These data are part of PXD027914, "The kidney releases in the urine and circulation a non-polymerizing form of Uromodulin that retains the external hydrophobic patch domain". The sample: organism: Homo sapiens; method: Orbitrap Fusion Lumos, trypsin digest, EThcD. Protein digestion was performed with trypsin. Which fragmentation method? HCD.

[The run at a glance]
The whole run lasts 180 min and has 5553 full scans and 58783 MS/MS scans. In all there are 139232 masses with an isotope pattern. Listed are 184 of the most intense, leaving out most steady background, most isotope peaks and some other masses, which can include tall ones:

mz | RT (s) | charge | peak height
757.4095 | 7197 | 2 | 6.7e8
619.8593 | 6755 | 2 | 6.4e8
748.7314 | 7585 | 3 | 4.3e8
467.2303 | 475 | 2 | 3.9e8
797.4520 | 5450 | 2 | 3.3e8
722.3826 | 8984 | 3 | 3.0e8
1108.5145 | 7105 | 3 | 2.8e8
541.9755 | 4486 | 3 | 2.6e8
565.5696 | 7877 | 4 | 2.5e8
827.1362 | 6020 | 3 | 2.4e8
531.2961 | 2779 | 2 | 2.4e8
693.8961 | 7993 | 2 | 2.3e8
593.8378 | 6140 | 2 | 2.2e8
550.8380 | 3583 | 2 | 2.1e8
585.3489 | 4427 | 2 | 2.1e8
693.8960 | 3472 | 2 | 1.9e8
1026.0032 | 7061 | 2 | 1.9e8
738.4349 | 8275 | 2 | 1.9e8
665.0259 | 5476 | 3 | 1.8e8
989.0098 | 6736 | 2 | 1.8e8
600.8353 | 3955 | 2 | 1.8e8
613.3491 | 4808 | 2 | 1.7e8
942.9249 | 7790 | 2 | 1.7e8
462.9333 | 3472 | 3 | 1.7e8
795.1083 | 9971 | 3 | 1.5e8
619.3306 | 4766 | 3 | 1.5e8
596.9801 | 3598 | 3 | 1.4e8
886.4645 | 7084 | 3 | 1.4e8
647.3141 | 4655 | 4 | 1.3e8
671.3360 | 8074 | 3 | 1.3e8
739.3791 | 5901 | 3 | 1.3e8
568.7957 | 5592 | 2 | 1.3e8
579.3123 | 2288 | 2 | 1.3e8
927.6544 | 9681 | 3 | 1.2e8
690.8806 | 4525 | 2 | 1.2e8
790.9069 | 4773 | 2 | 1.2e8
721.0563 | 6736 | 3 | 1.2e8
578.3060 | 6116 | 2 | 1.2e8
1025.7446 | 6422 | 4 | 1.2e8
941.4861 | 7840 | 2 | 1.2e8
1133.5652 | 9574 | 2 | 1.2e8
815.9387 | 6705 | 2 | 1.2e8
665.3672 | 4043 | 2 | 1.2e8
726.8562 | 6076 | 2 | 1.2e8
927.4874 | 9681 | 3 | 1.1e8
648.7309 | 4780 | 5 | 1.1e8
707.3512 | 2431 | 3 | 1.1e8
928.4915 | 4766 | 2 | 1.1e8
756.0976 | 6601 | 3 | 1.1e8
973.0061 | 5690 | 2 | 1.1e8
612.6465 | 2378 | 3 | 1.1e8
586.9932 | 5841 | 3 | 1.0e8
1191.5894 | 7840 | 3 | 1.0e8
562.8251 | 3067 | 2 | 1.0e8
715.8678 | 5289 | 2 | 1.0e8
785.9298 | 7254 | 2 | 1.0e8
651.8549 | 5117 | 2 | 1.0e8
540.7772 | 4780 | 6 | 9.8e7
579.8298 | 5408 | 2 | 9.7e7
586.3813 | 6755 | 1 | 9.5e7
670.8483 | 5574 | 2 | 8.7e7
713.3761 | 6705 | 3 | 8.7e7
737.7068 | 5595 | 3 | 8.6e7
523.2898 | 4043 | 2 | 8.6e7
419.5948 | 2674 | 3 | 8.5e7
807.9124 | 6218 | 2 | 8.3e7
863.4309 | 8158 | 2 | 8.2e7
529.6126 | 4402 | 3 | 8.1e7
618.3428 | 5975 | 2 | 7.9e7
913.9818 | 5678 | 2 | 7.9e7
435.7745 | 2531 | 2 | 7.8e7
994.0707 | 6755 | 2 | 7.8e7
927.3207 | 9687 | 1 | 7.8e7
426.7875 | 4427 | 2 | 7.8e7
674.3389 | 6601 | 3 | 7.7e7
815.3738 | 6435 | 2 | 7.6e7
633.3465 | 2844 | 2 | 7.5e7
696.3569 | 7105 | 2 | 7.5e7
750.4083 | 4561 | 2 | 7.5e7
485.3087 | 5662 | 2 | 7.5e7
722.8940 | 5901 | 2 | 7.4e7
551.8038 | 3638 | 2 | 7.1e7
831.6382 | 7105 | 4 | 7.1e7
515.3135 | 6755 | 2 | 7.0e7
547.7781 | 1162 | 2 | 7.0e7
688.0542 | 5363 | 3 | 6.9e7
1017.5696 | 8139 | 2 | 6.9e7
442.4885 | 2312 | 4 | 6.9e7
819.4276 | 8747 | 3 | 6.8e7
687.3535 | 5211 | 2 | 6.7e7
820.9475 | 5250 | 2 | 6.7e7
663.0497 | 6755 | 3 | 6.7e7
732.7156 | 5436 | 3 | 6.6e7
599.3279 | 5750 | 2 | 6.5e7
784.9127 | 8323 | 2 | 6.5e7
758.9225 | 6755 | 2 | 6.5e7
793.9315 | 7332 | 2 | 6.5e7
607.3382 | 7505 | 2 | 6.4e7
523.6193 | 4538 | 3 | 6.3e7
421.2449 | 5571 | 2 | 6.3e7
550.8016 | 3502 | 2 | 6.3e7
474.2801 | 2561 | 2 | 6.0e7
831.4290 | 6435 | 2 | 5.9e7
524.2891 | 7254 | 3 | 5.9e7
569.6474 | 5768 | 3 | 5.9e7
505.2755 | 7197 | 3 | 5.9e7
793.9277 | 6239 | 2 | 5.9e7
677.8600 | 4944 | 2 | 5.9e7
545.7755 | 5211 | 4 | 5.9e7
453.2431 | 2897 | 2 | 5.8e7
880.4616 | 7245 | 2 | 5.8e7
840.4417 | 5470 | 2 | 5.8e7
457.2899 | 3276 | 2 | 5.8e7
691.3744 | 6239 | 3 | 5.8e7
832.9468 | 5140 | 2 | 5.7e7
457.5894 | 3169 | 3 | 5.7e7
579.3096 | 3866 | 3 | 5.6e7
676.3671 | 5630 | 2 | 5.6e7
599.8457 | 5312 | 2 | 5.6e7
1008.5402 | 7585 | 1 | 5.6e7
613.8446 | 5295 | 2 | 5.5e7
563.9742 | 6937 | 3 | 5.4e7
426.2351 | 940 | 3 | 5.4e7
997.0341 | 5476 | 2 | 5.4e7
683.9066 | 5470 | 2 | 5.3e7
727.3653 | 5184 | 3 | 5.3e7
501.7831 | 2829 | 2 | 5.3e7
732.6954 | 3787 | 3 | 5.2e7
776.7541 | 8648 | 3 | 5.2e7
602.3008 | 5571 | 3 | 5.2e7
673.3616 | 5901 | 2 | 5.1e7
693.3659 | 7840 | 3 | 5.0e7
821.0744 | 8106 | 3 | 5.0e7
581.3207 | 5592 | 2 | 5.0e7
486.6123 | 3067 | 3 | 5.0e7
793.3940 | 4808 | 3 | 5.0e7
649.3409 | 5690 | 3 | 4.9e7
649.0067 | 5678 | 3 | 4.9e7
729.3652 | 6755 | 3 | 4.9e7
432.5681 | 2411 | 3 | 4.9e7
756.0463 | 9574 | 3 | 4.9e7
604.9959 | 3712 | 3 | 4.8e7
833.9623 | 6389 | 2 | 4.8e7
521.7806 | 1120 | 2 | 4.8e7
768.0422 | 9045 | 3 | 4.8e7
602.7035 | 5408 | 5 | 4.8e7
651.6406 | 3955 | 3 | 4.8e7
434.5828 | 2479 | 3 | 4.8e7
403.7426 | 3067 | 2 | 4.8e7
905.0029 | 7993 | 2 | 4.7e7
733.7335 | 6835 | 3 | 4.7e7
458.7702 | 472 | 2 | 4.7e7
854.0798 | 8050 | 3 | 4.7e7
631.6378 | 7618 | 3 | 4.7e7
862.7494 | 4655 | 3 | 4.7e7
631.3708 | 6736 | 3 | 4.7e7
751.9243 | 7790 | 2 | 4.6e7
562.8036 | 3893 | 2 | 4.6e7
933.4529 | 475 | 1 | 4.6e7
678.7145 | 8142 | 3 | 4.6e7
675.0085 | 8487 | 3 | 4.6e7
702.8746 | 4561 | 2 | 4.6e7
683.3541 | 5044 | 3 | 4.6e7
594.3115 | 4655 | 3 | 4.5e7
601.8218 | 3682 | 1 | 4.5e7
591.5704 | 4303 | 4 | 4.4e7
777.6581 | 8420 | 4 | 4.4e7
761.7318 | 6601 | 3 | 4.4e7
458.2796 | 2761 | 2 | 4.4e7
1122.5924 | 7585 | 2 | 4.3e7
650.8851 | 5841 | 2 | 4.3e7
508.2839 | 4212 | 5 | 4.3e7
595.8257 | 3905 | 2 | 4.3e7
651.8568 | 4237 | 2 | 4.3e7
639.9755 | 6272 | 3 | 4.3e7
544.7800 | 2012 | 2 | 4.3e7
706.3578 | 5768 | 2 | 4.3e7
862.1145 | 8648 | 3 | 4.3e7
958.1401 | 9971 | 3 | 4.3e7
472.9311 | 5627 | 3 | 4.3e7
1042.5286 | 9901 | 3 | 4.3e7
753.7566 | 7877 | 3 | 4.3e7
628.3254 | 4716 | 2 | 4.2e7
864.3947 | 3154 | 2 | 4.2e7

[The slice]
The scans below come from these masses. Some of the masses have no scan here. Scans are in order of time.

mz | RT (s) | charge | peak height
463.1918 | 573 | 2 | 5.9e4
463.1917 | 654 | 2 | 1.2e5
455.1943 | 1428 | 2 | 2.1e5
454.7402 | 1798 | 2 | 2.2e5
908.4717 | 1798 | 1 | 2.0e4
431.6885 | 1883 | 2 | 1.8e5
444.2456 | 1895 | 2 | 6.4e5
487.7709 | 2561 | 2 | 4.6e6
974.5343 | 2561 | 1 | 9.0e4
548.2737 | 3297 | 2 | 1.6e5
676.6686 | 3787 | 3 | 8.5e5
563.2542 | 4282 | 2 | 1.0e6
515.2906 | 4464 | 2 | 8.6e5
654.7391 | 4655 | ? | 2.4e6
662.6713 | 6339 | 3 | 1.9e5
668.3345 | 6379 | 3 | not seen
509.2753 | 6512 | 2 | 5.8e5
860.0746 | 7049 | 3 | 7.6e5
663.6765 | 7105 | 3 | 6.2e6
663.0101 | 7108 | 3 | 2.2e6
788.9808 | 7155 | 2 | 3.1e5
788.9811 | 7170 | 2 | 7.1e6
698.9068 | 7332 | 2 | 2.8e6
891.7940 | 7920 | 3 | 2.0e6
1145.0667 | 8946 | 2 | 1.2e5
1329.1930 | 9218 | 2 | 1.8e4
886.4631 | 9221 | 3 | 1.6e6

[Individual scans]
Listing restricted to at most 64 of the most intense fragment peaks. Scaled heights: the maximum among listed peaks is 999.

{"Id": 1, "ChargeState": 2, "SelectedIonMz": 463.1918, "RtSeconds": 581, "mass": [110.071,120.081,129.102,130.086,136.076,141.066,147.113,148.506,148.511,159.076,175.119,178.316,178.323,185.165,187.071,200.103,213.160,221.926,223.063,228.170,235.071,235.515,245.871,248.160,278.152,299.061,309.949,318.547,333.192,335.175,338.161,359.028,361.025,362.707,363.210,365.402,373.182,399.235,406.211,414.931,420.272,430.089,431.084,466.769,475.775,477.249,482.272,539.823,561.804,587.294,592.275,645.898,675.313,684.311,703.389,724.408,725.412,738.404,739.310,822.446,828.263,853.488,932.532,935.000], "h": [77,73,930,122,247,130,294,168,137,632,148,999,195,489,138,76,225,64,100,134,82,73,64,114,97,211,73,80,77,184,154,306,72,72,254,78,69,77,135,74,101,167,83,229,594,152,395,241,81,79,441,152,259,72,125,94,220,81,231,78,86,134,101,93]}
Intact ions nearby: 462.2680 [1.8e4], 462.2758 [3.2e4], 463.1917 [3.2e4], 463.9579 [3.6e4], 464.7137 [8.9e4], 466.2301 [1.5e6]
Peaks accounted for:
129.10 → y1-H2O
130.09 → y1-NH3
147.11 → y1
159.08 → a2
187.07 → b2
200.10 → AAG internal
278.15 → y2
335.18 → y3
406.21 → y4
477.25 → y5
592.28 → y6
675.31 → y7-CH4SO
739.31 → y7
Rank 1: DAM[Oxidation]DAAGMK
Match confidence: 0.99
Could also be: none

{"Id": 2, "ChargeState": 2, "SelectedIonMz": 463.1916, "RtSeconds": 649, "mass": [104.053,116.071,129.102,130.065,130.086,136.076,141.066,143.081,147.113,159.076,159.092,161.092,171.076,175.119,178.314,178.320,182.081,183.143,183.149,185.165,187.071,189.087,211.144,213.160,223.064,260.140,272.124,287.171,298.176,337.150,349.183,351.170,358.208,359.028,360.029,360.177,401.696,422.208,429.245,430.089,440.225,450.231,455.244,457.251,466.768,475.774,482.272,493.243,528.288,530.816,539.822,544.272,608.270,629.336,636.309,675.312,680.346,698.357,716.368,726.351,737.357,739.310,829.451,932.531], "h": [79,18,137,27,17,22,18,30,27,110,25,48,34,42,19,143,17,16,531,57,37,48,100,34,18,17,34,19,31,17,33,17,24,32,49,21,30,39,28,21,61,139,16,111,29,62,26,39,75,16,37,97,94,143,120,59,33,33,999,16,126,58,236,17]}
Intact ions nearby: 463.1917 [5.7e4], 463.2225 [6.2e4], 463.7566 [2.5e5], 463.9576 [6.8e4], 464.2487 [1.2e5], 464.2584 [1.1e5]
The same precursor as scan 1. A modification may sit on another residue here, which would move the fragments between the two sites. Recurring here: that scan's b2, y1 and y7.
Peaks accounted for:
104.05 → Imm-M
129.10 → y1-H2O
130.09 → y1-NH3
147.11 → y1
159.08 → a2
187.07 → b2
287.17 → y3-CH4SO
351.17 → y3
358.21 → y4-CH4SO
422.21 → y4
429.25 → y5-CH4SO
493.24 → y5
544.27 → y6-CH4SO
608.27 → y6
675.31 → y7-CH4SO
739.31 → y7
Rank 1: DAMDAAGM[Oxidation]K
Match confidence: 0.90
Could also be: none

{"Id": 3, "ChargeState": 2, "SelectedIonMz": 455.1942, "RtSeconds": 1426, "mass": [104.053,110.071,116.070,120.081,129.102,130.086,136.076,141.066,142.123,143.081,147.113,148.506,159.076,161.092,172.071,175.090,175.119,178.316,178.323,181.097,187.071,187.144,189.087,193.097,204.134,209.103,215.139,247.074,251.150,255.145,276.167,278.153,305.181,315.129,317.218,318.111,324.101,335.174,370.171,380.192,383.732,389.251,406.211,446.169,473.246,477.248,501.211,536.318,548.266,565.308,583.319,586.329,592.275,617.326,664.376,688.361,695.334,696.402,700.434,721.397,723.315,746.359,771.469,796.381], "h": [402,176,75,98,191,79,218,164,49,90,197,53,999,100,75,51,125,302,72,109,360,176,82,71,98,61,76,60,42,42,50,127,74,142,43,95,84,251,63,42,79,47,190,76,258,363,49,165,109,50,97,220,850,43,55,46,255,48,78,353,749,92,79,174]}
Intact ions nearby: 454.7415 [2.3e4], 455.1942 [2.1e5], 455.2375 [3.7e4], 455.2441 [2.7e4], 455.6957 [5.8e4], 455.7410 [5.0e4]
Compared with scan 2, this peptide measures about 15.99 Da lighter. The peaks in common include scan 2's b2 and y1. Moved by the same mass: that scan's y3 to 335.17, y4 to 406.21, y5 to 477.25, y6 to 592.28, y7 to 723.32.
Peaks accounted for:
104.05 → Imm-M
129.10 → y1-H2O
130.09 → y1-NH3
143.08 → AA internal
147.11 → y1
159.08 → a2
187.07 → b2
247.07 → MD internal
278.15 → y2
315.13 → DAAG internal
318.11 → b3
335.17 → y3
406.21 → y4
477.25 → y5
592.28 → y6
723.32 → y7
Rank 1: DAMDAAGMK
Match confidence: 0.99
Could also be: none

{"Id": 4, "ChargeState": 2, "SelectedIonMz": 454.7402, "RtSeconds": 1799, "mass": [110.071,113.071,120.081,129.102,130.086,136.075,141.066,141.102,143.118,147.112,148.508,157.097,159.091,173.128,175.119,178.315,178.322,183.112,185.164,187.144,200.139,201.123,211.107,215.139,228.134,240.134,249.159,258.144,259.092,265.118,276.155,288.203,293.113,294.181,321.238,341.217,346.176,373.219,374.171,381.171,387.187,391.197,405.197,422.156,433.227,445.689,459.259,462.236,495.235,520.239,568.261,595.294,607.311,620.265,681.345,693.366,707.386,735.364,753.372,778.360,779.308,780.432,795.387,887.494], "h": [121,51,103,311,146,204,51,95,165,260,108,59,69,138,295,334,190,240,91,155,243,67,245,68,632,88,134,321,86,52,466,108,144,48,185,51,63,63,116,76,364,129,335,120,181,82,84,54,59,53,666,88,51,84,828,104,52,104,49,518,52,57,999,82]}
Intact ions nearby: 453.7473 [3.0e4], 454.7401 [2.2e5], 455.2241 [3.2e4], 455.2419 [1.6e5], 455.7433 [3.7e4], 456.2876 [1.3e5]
Peaks accounted for:
129.10 → y1-H2O
130.09 → y1-NH3
136.08 → Imm-Y
147.11 → y1
200.14 → a2
211.11 → b2-NH3
228.13 → b2
258.14 → y2-H2O
259.09 → EE internal
265.12 → YE-CO internal
276.16 → y2
293.11 → YE internal
341.22 → b3
387.19 → y3-H2O
391.20 → NLY internal
405.20 → y3
422.16 → YEE internal
520.24 → NLYE internal
568.26 → y4
681.35 → y5
778.36 → y6-NH3
795.39 → y6
Rank 1: INLYEEK
Match confidence: 0.99
Could also be: none

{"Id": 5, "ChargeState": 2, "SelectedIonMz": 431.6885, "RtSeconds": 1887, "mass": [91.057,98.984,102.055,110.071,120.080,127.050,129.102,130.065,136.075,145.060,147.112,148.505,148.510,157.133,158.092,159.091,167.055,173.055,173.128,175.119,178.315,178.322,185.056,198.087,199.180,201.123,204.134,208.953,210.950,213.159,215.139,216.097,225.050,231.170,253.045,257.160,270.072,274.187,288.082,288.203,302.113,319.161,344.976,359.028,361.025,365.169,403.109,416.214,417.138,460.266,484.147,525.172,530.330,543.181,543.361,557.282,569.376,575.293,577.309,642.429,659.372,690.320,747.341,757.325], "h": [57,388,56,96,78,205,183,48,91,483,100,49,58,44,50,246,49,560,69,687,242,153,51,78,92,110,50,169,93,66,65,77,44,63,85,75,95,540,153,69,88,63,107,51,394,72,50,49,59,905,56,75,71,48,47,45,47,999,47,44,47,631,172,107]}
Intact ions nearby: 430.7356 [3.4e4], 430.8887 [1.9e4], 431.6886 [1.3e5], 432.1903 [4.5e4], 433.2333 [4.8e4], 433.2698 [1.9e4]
Peaks accounted for:
145.06 → a2
158.09 → y1-NH3
159.09 → Imm-W
173.06 → b2
175.12 → y1
257.16 → y2-NH3
270.07 → b3-H2O
274.19 → y2
288.08 → b3
302.11 → DW internal
365.17 → y6-H2O++
403.11 → b4
417.14 → DDW internal
460.27 → y3
557.28 → y4-H2O
575.29 → y4
690.32 → y5
747.34 → y6
Rank 1: DGDDWVR
Match confidence: 0.99
Could also be: none

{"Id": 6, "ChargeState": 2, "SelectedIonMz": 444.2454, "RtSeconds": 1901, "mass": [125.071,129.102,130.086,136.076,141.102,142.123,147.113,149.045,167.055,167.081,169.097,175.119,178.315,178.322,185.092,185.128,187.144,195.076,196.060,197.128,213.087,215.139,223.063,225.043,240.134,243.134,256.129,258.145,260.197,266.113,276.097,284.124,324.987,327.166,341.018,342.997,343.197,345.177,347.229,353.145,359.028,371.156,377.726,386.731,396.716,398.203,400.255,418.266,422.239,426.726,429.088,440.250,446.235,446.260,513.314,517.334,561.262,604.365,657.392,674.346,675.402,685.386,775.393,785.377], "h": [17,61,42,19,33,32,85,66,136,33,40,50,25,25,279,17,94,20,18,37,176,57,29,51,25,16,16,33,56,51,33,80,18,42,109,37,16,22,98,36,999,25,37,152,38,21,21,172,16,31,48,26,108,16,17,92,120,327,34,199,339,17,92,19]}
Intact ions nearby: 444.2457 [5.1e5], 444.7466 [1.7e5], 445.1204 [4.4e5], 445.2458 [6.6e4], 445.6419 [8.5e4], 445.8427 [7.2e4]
Peaks accounted for:
129.10 → y1-H2O
130.09 → y1-NH3
141.10 → PA-CO internal
147.11 → y1
169.10 → PA internal
185.09 → a2
195.08 → b2-H2O
213.09 → b2
240.13 → ASV-H2O internal
256.13 → a3
258.15 → ASV internal
260.20 → y2
266.11 → b3-H2O
284.12 → b3
345.18 → SVAS internal
347.23 → y3
353.15 → b4-H2O
371.16 → b4
377.73 → y8-H2O++
386.73 → y8++
400.26 → y4-H2O
418.27 → y4
517.33 → y5
604.37 → y6
657.39 → y7-H2O
675.40 → y7
Rank 1: DPASVASLK
Match confidence: 0.99
Could also be: none

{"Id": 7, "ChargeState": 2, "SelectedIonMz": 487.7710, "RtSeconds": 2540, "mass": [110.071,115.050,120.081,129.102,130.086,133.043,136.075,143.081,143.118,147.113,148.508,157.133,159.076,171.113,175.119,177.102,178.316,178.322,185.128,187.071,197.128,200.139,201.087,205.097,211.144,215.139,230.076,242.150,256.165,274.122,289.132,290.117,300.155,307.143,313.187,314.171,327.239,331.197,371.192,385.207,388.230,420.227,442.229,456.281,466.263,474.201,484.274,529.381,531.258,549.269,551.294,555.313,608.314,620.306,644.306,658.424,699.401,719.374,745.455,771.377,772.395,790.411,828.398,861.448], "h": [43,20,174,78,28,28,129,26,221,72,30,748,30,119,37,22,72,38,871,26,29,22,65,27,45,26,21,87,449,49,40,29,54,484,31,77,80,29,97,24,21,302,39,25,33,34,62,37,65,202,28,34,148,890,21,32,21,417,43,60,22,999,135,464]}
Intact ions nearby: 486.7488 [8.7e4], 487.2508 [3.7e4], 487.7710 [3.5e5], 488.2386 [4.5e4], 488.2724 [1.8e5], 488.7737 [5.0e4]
Peaks accounted for:
129.10 → y1-H2O
130.09 → y1-NH3
133.04 → Imm-C(cam)
143.08 → AA internal
143.12 → AV-CO internal
147.11 → y1
157.13 → a2
171.11 → AV internal
185.13 → b2
201.09 → AE internal
242.15 → AAV internal
256.17 → b3
274.12 → LC[Carbamidomethyl] internal
289.13 → y2-H2O
290.12 → y2-NH3
300.16 → VAE internal
307.14 → y2
313.19 → AAVA internal
314.17 → AEL internal
371.19 → AVAE internal
420.23 → y3
474.20 → AELC[Carbamidomethyl] internal
531.26 → y4-H2O
549.27 → y4
555.31 → b6
620.31 → y5
719.37 → y6
772.40 → y7-H2O
790.41 → y7
861.45 → y8
Rank 1: LAAVAELC[Carbamidomethyl]K
Match confidence: 0.99
Could also be: none

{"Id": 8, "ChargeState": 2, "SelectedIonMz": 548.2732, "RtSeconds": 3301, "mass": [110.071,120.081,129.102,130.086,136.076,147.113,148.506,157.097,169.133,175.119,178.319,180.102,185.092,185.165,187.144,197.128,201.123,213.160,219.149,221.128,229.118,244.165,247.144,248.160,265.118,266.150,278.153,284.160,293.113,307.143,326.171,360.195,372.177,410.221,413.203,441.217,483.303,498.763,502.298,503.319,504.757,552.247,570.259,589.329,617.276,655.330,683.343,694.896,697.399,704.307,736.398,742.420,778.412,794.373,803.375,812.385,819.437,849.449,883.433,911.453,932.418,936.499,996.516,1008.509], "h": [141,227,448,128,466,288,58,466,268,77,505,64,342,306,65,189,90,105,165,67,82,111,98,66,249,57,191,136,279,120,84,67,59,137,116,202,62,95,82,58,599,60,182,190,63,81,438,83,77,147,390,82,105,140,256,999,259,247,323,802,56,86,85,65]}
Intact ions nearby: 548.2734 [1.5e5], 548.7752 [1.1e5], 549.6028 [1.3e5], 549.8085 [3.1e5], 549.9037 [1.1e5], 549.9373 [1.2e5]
Peaks accounted for:
129.10 → y1-H2O
130.09 → y1-NH3
136.08 → Imm-Y
147.11 → y1
157.10 → a2
169.13 → PV-CO internal
185.09 → b2
197.13 → PV internal
201.12 → VE-CO internal
229.12 → VE internal
265.12 → EY-CO internal
266.15 → b3-H2O
278.15 → y2
284.16 → b3
293.11 → EY internal
326.17 → PVE internal
372.18 → EIE internal
413.20 → b4
441.22 → y3
504.76 → y8++
552.25 → y4-H2O
570.26 → y4
655.33 → b6
683.34 → y5
794.37 → y6-H2O
812.39 → y6
911.45 → y7
1008.51 → y8
Rank 1: SPVEIEYMK
Match confidence: 0.99
Could also be: none

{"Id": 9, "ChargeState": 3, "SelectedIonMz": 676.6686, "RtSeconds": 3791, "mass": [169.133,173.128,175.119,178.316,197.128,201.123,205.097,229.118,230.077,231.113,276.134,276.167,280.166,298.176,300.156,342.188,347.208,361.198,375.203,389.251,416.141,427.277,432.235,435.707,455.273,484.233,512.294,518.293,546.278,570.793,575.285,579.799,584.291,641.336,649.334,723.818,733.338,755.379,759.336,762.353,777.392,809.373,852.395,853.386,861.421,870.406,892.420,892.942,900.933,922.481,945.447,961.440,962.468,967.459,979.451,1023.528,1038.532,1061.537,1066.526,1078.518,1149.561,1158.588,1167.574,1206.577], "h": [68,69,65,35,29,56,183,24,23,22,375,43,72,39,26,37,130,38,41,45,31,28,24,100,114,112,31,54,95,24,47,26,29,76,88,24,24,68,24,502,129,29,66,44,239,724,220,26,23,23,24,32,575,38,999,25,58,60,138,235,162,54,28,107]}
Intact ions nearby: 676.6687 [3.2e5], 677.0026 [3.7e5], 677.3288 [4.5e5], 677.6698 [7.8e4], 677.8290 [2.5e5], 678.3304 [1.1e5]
Peaks accounted for:
169.13 → PV-CO internal
173.13 → VT-CO internal
175.12 → y1
197.13 → PV internal
201.12 → VT internal
230.08 → ND internal
280.17 → PVT-H2O internal
298.18 → PVT internal
300.16 → IGE internal
342.19 → b3
361.20 → y2
416.14 → GEND internal
427.28 → a4
432.24 → y3
435.71 → b8++
455.27 → b4
484.23 → b9++
512.29 → b5
546.28 → y4
570.79 → y10-H2O++
575.29 → b11-H2O++
579.80 → y10++
584.29 → b11++
641.34 → b6
755.38 → b7
762.35 → y6
852.40 → b8-H2O
853.39 → b8-NH3
861.42 → y7
870.41 → b8
945.45 → y8-NH3
962.47 → y8
967.46 → b9
1038.53 → a10
1061.54 → y9
1066.53 → b10
1149.56 → b11-H2O
1158.59 → y10
1167.57 → b11
Rank 1: RGQIGENDPVTVSENAWR
Match confidence: 0.75
Could also be: RGQLGENDPVTVSENAWR (confidence 0.25)
Probable co-eluting peptide: FGAVSDQMEITR, 2+, precursor 677.33. Ions: b2 205.10, b3 276.13, y2 276.17, b4 375.20, y3 389.25, y4 518.29, y5 649.33, y6 777.39, y7 892.42, y8 979.45, y9 1078.52, y11 1206.58

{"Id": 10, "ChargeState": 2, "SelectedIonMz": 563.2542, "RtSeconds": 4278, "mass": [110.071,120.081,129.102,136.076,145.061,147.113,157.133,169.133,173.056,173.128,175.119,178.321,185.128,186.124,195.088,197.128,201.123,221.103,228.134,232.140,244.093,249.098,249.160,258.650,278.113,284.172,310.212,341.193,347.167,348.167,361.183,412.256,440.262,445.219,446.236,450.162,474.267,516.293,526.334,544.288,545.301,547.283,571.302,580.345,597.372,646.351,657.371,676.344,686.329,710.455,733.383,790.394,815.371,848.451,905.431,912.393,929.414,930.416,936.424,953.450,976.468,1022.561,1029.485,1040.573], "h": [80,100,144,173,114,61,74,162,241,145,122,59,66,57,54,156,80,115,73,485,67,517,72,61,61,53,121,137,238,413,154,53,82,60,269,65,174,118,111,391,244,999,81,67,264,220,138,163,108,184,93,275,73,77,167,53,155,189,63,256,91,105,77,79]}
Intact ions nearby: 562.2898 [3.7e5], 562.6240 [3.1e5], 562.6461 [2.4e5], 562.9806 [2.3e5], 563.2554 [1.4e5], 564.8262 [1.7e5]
Peaks accounted for:
136.08 → Imm-Y
145.06 → a1
173.06 → b1
175.12 → y1
361.18 → y3
450.16 → b3
474.27 → y4
545.30 → y5
676.34 → y6
790.39 → y7
936.42 → y8-NH3
953.45 → y8
Rank 1: [Carbamyl]-EYNMALGER
Match confidence: 0.90
Could also be: none

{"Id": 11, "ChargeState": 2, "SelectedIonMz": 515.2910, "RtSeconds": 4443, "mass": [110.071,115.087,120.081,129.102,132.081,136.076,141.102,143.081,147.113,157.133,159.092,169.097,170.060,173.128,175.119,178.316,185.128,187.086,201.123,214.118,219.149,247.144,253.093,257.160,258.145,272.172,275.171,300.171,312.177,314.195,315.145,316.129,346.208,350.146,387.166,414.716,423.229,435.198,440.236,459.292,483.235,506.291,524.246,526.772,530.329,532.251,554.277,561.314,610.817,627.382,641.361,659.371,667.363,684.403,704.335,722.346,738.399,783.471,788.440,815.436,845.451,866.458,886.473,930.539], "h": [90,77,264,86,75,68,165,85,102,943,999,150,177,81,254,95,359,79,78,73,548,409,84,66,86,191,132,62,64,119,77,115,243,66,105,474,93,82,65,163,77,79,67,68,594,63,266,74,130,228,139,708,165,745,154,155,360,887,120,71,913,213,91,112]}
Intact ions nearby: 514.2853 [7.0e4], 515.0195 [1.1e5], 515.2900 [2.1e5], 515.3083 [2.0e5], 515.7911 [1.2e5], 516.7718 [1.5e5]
Peaks accounted for:
129.10 → y1-H2O
147.11 → y1
157.13 → a2
159.09 → Imm-W
185.13 → b2
257.16 → y2-H2O
258.15 → y2-NH3
275.17 → y2
300.17 → LW internal
316.13 → WE internal
346.21 → y3
387.17 → WEA internal
414.72 → y7-NH3++
423.23 → y7++
459.29 → y4
530.33 → y5
641.36 → y6-H2O
659.37 → y6
845.45 → y7
Rank 1: ALWEALAQK
Match confidence: 0.99
Could also be: none
Probable co-eluting peptide: TPHDVTALPAWQALNQHR, 4+, precursor 514.52. Ions: y1 175.12, y2 312.18, y3 440.24, y4 554.28, y5 667.36, b7 722.35, y6 738.40, y7 866.46

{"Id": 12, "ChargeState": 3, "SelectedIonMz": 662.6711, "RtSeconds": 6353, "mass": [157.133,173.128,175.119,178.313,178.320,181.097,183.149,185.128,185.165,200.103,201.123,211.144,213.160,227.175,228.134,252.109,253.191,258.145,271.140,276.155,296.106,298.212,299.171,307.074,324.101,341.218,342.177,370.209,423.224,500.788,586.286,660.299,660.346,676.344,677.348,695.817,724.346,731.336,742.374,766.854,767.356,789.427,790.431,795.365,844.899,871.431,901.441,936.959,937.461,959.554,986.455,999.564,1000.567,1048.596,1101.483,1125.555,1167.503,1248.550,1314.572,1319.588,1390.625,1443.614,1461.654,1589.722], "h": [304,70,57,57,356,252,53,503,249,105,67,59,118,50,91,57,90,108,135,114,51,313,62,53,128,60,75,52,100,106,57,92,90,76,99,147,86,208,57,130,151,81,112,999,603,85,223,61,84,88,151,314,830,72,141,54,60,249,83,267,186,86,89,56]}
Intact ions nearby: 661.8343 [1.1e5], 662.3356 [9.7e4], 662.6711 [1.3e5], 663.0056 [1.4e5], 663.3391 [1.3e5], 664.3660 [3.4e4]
Peaks accounted for:
157.13 → a2
185.13 → b2
185.17 → IV-CO internal
200.10 → GAA internal
213.16 → IV internal
228.13 → VGA internal
258.15 → y2-H2O
271.14 → GAAA internal
276.16 → y2
298.21 → b3
299.17 → VGAA internal
341.22 → AIVG internal
423.22 → y3
586.29 → y4
660.30 → y10++
695.82 → y11++
731.34 → y12++
766.85 → y13++
767.36 → y13++ iso1
795.37 → y14++
844.90 → y15++
871.43 → y6
901.44 → y16++
936.96 → y17++
937.46 → y17++ iso1
986.46 → y7
1101.48 → y8
1248.55 → y9
1319.59 → y10
1390.63 → y11
1461.65 → y12
1589.72 → y14
Rank 1: LAIVGAAAAFDDREYFEK
Match confidence: 0.99
Could also be: none

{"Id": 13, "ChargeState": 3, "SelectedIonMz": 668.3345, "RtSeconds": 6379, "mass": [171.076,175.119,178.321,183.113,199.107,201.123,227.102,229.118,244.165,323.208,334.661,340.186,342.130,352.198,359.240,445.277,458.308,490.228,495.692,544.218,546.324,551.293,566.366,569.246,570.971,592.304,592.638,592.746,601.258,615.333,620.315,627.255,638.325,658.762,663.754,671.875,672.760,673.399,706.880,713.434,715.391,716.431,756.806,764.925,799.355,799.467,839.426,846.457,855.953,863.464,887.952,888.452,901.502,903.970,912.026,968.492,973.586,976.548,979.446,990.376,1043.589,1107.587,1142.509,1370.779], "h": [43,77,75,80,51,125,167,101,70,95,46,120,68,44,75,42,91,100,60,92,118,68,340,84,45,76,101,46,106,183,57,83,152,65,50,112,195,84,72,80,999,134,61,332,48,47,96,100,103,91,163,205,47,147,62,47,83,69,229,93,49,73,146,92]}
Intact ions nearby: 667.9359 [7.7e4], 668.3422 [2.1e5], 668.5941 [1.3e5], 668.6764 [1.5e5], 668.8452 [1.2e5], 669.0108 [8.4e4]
Peaks accounted for:
201.12 → a2
229.12 → b2
445.28 → y4
546.32 → y5
592.30 → y16+++
592.64 → y16+++ iso1
716.43 → y7
799.47 → y8-CH4SO
839.43 → y15++
855.95 → y16-CH4SO++
863.46 → y8
887.95 → y16++
888.45 → y16++ iso1
976.55 → y9
1043.59 → y10-CH4SO
1107.59 → y10
Rank 1: LDPNGYHVMLM[Oxidation]GLTGQIK
Match confidence: 0.85
Could also be: none

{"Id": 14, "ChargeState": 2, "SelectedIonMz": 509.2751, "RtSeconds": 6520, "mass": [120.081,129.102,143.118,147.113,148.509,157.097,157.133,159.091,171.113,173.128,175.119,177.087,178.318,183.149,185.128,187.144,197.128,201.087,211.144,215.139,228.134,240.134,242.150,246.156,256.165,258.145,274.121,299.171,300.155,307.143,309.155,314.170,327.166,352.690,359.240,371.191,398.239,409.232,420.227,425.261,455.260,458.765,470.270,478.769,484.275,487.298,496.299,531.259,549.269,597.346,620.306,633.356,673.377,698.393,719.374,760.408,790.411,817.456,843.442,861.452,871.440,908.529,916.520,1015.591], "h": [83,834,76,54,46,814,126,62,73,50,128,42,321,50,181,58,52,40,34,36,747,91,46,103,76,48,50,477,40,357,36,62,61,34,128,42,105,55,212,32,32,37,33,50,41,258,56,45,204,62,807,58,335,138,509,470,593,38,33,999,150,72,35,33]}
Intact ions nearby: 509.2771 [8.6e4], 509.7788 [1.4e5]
Relative to scan 7, this peptide measures about 43.01 Da heavier. Recurring here: that scan's y1, y2, y3, y4, y5, y6, y7 and y8. Shifted by that mass: scan 7's b2 to 228.13, b3 to 299.17.
Peaks accounted for:
129.10 → a1
143.12 → AV-CO internal
147.11 → y1
157.10 → b1
171.11 → AV internal
201.09 → AE internal
228.13 → b2
242.15 → AAV internal
274.12 → LC[Carbamidomethyl] internal
299.17 → b3
300.16 → VAE internal
307.14 → y2
314.17 → AEL internal
371.19 → AVAE internal
398.24 → b4
420.23 → y3
531.26 → y4-H2O
549.27 → y4
620.31 → y5
719.37 → y6
790.41 → y7
843.44 → y8-H2O
861.45 → y8
871.44 → b8
Rank 1: [Carbamyl]-LAAVAELC[Carbamidomethyl]K
Match confidence: 0.90
Could also be: none

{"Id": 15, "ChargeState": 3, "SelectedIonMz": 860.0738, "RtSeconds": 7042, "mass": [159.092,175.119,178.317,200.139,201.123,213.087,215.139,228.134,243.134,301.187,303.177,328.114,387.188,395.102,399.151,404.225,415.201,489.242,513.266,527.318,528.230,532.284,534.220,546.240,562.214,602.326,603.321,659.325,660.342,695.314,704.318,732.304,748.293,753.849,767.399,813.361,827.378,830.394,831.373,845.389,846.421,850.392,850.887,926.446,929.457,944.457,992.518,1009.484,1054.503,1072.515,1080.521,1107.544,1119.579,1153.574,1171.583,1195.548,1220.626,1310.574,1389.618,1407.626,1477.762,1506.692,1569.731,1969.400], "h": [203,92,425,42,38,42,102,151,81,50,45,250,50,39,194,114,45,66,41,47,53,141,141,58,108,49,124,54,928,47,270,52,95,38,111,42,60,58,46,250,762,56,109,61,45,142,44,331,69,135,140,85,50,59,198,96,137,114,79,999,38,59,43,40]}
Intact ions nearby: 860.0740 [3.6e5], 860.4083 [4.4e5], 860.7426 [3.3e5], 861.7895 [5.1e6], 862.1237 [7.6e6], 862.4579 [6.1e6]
Peaks accounted for:
159.09 → Imm-W
175.12 → y1
200.14 → VQ-CO internal
201.12 → SL internal
213.09 → PD internal
215.14 → a2
228.13 → VQ internal
243.13 → b2
303.18 → y2
328.11 → PDD internal
387.19 → SLGE internal
399.15 → PDDA internal
404.23 → y3
415.20 → y7-NH3++
528.23 → b5-H2O
532.28 → y4
546.24 → b5
562.21 → PDDAY internal
603.32 → y5
659.33 → b6
660.34 → y6
695.31 → y12-H2O++
704.32 → y12++
748.29 → PDDAYW internal
753.85 → y13++
827.38 → b8-H2O
845.39 → b8
846.42 → y7
926.45 → b9-H2O
944.46 → b9
1009.48 → y8
1054.50 → b10-H2O
1072.52 → b10
1080.52 → y9
1153.57 → b11-H2O
1171.58 → b11
1195.55 → y10
1310.57 → y11
1389.62 → y12-H2O
1407.63 → y12
1506.69 → y13
1569.73 → b15
Rank 1: IETDSLGEVQVPDDAYWGAQTQR
Match confidence: 0.99
Could also be: none

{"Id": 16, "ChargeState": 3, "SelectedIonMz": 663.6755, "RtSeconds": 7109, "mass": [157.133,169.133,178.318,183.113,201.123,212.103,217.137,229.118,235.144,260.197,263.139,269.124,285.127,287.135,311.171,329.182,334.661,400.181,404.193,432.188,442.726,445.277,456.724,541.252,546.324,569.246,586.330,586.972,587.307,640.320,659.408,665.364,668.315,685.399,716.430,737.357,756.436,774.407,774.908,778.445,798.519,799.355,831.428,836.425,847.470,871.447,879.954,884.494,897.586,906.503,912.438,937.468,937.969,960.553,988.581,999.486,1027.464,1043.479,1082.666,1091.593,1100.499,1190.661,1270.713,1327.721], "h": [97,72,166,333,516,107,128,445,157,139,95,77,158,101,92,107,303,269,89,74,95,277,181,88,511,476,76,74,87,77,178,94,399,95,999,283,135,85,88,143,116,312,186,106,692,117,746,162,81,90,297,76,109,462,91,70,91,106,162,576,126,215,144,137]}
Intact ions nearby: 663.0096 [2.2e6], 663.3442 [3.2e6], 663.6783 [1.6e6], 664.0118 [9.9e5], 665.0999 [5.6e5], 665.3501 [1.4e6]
Peaks accounted for:
201.12 → a2
212.10 → PN internal
229.12 → b2
260.20 → y2
269.12 → PNG internal
287.14 → TGQ internal
329.18 → GLTG internal
432.19 → PNGY internal
445.28 → y4
546.32 → y5
569.25 → PNGYH internal
586.97 → y16+++
587.31 → y16+++ iso1
659.41 → y6
668.32 → PNGYHV internal
716.43 → y7
774.41 → y14++
774.91 → y14++ iso1
831.43 → y15++
847.47 → y8
871.45 → y16-NH3++
879.95 → y16++
912.44 → b17-NH3++
937.47 → y17++
937.97 → y17++ iso1
960.55 → y9
1027.46 → b9
1091.59 → y10
1190.66 → y11
1327.72 → y12
Rank 1: LDPNGYHVMLMGLTGQIK at M+2
Match confidence: 0.85
Could also be: none

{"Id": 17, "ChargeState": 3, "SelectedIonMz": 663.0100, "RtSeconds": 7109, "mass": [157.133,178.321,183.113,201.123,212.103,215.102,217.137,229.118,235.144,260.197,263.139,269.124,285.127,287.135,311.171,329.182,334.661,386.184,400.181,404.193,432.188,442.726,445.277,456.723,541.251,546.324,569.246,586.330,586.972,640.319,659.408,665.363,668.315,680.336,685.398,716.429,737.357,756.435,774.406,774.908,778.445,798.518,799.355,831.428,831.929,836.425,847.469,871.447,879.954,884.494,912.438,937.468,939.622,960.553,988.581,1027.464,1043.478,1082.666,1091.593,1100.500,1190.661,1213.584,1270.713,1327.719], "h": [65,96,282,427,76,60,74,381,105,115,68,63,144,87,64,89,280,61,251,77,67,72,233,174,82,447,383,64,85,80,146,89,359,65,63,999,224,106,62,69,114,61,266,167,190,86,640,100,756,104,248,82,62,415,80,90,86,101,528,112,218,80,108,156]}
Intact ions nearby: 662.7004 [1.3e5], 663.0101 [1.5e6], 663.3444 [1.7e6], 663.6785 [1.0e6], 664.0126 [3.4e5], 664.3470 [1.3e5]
Compared with scan 13, the neutral mass is about 15.97 Da lighter. Shared peaks include that scan's b2, y4, y5 and y7. Moved by the same mass, divided by the ion's charge: scan 13's y9 to 960.55, y10 to 1091.59, y15++ to 831.43, y16++ to 879.95, y16+++ to 586.97.
Peaks accounted for:
201.12 → a2
212.10 → PN internal
229.12 → b2
260.20 → y2
269.12 → PNG internal
287.14 → TGQ internal
329.18 → GLTG internal
432.19 → PNGY internal
445.28 → y4
546.32 → y5
569.25 → PNGYH internal
586.97 → y16+++
659.41 → y6
668.32 → PNGYHV internal
716.43 → y7
774.41 → y14++
774.91 → y14++ iso1
831.43 → y15++
831.93 → y15++ iso1
847.47 → y8
871.45 → y16-NH3++
879.95 → y16++
912.44 → b17-NH3++
937.47 → y17++
960.55 → y9
1027.46 → b9
1091.59 → y10
1190.66 → y11
1327.72 → y12
Rank 1: LDPNGYHVMLMGLTGQIK
Match confidence: 0.85
Could also be: LDPNGYHVMLMGLTGQLK (confidence 0.15)

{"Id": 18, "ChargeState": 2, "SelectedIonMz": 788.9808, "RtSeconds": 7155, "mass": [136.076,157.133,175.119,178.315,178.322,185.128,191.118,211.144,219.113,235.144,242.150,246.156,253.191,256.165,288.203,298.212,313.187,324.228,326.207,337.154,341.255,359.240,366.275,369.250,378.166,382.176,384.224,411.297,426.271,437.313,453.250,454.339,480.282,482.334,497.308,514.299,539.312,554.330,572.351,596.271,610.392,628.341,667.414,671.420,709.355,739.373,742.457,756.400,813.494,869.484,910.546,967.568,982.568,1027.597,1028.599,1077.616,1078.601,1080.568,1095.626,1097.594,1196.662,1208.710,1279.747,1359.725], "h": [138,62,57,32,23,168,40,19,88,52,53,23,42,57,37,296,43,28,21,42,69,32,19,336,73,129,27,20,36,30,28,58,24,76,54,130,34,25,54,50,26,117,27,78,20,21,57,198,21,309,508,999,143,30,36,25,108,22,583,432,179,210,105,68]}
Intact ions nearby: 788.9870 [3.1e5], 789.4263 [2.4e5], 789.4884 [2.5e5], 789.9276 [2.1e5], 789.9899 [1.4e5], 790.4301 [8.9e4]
Peaks accounted for:
157.13 → a2
175.12 → y1
185.13 → b2
242.15 → LQ internal
246.16 → y2
298.21 → b3
313.19 → ALQ internal
341.26 → a4
359.24 → y3
369.25 → b4
384.22 → AVNV internal
411.30 → LLAL internal
426.27 → LALQ internal
454.34 → a5
482.33 → b5
572.35 → y5
610.39 → b6
667.41 → b7
671.42 → y6
742.46 → y7
813.49 → y8
910.55 → y9
967.57 → y10
1078.60 → y11-NH3
1095.63 → y11
1208.71 → y12
1279.75 → y13
Rank 1: ALLALQGPAAVNVLAR
Match confidence: 0.99
Could also be: none
Probable co-eluting peptide: FAYVDILQNPEIR, 2+, precursor 789.42. Ions: b2 219.11, y2 288.20, b3 382.18, y4 514.30, b5 596.27, y5 628.34, b6 709.36, y6 756.40, y7 869.48, y8 982.57, y9 1097.59, y10 1196.66, y11 1359.73

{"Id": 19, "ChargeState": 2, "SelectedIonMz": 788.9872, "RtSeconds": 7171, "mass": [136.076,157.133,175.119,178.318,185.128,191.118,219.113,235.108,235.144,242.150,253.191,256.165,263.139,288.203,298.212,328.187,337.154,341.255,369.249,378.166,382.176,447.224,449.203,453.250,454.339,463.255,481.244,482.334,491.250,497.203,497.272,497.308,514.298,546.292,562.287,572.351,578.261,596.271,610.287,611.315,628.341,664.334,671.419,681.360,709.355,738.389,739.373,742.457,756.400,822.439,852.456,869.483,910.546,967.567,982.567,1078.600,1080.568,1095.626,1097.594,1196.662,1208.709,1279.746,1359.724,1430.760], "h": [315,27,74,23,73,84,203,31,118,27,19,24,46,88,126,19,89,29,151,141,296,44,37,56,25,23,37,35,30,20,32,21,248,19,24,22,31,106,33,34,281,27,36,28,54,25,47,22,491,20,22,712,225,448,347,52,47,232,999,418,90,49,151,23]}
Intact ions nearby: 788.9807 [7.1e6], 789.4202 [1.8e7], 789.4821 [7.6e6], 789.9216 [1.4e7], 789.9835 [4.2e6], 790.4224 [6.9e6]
Same precursor as scan 18 and at about the same time. Shared peaks include that scan's y5, y6, y7, y9, y10, y11, y12 and y13.
Peaks accounted for:
157.13 → a2
175.12 → y1
185.13 → b2
242.15 → AAV internal
298.21 → b3
341.26 → a4
369.25 → b4
454.34 → a5
482.33 → b5
572.35 → y5
671.42 → y6
742.46 → y7
910.55 → y9
967.57 → y10
1078.60 → y11-NH3
1095.63 → y11
1208.71 → y12
1279.75 → y13
Rank 1: ALLALQGPAAVNVLAR
Match confidence: 0.90
Could also be: none

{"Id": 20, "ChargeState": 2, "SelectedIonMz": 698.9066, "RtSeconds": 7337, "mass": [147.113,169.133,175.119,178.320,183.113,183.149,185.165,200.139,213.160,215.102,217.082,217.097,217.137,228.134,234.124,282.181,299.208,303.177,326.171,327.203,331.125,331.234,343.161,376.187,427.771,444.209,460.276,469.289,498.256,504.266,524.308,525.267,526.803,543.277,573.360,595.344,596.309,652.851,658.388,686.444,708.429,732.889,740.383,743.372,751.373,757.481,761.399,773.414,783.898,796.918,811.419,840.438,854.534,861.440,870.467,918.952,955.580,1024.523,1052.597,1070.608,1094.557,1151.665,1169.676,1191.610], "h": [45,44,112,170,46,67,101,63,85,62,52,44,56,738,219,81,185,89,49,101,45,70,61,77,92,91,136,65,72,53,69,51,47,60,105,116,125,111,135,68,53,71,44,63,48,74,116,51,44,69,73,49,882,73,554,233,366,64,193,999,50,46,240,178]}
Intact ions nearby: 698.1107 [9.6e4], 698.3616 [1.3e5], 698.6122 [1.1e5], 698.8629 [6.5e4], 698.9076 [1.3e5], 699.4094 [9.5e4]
Peaks accounted for:
147.11 → y1
185.17 → LV-CO internal
200.14 → a3
213.16 → LV internal
215.10 → VD internal
217.08 → DT internal
228.13 → b3
282.18 → PAL internal
299.21 → a4
327.20 → b4
331.23 → y3
427.77 → y8++
460.28 → y4
469.29 → y9-H2O++
524.31 → PALIE internal
525.27 → b6-H2O
526.80 → y10-H2O++
543.28 → b6
573.36 → y5
595.34 → PALIEA internal
686.44 → y6
757.48 → y7
854.53 → y8
955.58 → y9
1052.60 → y10-H2O
1070.61 → y10
1151.67 → y11-H2O
1169.68 → y11
Rank 1: GGLVDTPALIEALK
Match confidence: 0.99
Could also be: none
Probable co-eluting peptide: NFQFSHHLVLFDLPSHPDLLEQR, 4+, precursor 698.11. Ions: y1 175.12, y2 303.18, y5 658.39, y6 773.41, y7 870.47, y9 1094.56, y10 1191.61

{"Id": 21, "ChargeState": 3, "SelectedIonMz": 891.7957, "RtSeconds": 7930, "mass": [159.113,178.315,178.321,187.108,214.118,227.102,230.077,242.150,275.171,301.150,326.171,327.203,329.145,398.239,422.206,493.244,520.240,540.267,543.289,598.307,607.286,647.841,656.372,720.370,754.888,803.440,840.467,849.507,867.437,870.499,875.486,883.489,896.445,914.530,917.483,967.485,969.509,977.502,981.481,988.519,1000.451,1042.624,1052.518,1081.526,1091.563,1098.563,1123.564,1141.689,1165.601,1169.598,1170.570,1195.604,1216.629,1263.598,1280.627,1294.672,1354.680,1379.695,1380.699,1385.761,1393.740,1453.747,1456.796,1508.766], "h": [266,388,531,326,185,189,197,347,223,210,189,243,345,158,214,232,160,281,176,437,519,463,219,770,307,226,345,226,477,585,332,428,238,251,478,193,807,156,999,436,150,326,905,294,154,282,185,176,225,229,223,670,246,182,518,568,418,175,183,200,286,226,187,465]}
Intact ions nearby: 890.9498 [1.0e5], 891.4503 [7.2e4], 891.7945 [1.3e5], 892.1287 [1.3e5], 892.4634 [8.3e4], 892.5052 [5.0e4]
Peaks accounted for:
159.11 → a2
187.11 → b2
227.10 → EP internal
242.15 → LQ internal
275.17 → y3
326.17 → PEV internal
422.21 → y4
493.24 → y5
540.27 → PEVVD internal
543.29 → y6-CH4SO
598.31 → b11++
607.29 → y6
647.84 → b12++
656.37 → y7-CH4SO
720.37 → y7
754.89 → b14++
803.44 → y8-CH4SO
840.47 → b8
867.44 → y8
917.48 → y9-CH4SO
969.51 → b9
977.50 → b18++
981.48 → y9
988.52 → y10-CH4SO
1052.52 → y10
1091.56 → y21-CH4SO++
1123.56 → y21++
1165.60 → y11
1195.60 → b11
1216.63 → y12-CH4SO
1263.60 → y12-NH3
1280.63 → y12
1294.67 → b12
1379.70 → y13
1380.70 → y13 iso1
1393.74 → b13
1508.77 → b14
Rank 1: SVLQNAAREPEVVDLANFLNAM[Oxidation]GAK
Match confidence: 0.99
Could also be: none

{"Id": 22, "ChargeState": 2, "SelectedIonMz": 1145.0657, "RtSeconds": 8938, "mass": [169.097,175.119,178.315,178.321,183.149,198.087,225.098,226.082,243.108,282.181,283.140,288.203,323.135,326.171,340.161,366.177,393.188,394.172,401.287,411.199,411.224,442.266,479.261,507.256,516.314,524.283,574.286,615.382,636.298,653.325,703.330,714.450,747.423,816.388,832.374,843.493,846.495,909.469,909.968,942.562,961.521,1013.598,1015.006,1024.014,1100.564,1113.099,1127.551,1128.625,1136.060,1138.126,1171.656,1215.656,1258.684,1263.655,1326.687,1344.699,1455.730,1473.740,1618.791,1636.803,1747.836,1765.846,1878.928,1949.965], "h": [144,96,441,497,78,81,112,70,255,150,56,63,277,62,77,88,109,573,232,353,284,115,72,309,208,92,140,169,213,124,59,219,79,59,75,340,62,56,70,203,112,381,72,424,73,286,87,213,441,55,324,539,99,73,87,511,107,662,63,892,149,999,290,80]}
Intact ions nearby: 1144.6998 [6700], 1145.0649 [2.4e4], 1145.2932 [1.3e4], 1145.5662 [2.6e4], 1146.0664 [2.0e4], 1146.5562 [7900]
Peaks accounted for:
169.10 → PA internal
175.12 → y1
225.10 → b2-H2O
226.08 → b2-NH3
243.11 → b2
282.18 → PAI internal
283.14 → NPA internal
288.20 → y2
323.14 → b3-NH3
340.16 → b3
393.19 → b4-H2O
394.17 → b4-NH3
401.29 → y3
411.20 → b4
411.22 → PAIE internal
507.26 → b5-NH3
516.31 → y4
524.28 → b5
574.29 → PAIEY internal
615.38 → y5
636.30 → b6-NH3
653.33 → b6
703.33 → PAIEYE internal
714.45 → y6
816.39 → b7
843.49 → y7
942.56 → y8
1013.60 → y9
1015.01 → y18-H2O++
1024.01 → y18++
1128.63 → y10
1136.06 → parent-H2O++
1215.66 → y11
1326.69 → y12-H2O
1344.70 → y12
1455.73 → y13-H2O
1473.74 → y13
1618.79 → y14-H2O
1636.80 → y14
1747.84 → y15-H2O
1765.85 → y15
1878.93 → y16
1949.97 → y17
Rank 1: QNPAIEYEESDAVEVVDLLR
Match confidence: 0.99
Could also be: none

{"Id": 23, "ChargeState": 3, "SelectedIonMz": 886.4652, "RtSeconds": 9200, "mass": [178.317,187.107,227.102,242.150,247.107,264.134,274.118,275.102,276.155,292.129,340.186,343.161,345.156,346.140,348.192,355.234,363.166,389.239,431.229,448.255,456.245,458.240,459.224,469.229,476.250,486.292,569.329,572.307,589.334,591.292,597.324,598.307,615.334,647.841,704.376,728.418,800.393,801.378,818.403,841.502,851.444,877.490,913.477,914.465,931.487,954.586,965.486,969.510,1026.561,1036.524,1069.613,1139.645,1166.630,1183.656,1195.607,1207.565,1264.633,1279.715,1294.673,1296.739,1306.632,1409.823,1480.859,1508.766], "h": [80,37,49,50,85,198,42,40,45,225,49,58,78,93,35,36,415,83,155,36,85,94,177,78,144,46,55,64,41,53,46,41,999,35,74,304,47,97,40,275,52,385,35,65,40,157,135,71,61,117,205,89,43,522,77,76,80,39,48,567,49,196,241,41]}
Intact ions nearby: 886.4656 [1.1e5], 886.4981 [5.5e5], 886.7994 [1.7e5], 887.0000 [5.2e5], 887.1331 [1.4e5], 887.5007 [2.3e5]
Compared with scan 21, this peptide measures about 15.99 Da lighter. The peaks in common include scan 21's b2, b9, b11, b11++, b12, b12++ and b14. Shifted by that mass: that scan's y6 to 591.29, y7 to 704.38, y8 to 851.44, y9 to 965.49, y10 to 1036.52.
Peaks accounted for:
187.11 → b2
476.25 → b9-H2O++
591.29 → y6
598.31 → b11++
647.84 → b12++
704.38 → y7
851.44 → y8
965.49 → y9
969.51 → b9
1036.52 → y10
1195.61 → b11
1264.63 → y12
1294.67 → b12
1508.77 → b14
Rank 1: SVLQNAAREPEVVDLANFLNAMGAK
Match confidence: 0.90
Could also be: none
Probable co-eluting peptide: QYAILNDILLPELEK, 2+, precursor 886.50. Ions: y2 276.16, b2 292.13, b3 363.17, y3 389.24, b5 589.33, y5 615.33, y6 728.42, b7 818.40, y7 841.50, b8 931.49, y8 954.59, y9 1069.61, y10 1183.66, y11 1296.74, y12 1409.82, y13 1480.86

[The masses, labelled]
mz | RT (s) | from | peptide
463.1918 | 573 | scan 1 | DAM[Oxidation]DAAGMK
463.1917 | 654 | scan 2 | DAMDAAGM[Oxidation]K
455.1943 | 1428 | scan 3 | DAMDAAGMK
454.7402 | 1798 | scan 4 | INLYEEK
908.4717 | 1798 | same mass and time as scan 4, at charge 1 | INLYEEK
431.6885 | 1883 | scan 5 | DGDDWVR
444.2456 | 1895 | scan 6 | DPASVASLK
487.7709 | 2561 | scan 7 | LAAVAELC[Carbamidomethyl]K
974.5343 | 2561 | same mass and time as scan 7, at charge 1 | LAAVAELC[Carbamidomethyl]K
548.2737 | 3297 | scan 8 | SPVEIEYMK
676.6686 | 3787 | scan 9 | RGQIGENDPVTVSENAWR (I or L uncertain)
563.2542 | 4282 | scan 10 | [Carbamyl]-EYNMALGER
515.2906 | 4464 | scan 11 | ALWEALAQK
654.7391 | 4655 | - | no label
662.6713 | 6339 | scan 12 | LAIVGAAAAFDDREYFEK
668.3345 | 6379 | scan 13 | LDPNGYHVMLM[Oxidation]GLTGQIK
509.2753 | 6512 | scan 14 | [Carbamyl]-LAAVAELC[Carbamidomethyl]K
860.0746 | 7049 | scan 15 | IETDSLGEVQVPDDAYWGAQTQR
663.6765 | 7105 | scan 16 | LDPNGYHVMLMGLTGQIK at M+2
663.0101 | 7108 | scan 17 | LDPNGYHVMLMGLTGQIK
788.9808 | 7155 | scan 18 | ALLALQGPAAVNVLAR
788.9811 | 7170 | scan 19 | ALLALQGPAAVNVLAR
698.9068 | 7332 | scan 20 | GGLVDTPALIEALK
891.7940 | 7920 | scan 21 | SVLQNAAREPEVVDLANFLNAM[Oxidation]GAK
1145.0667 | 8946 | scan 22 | QNPAIEYEESDAVEVVDLLR
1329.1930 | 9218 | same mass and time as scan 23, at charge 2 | SVLQNAAREPEVVDLANFLNAMGAK
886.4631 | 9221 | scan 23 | SVLQNAAREPEVVDLANFLNAMGAK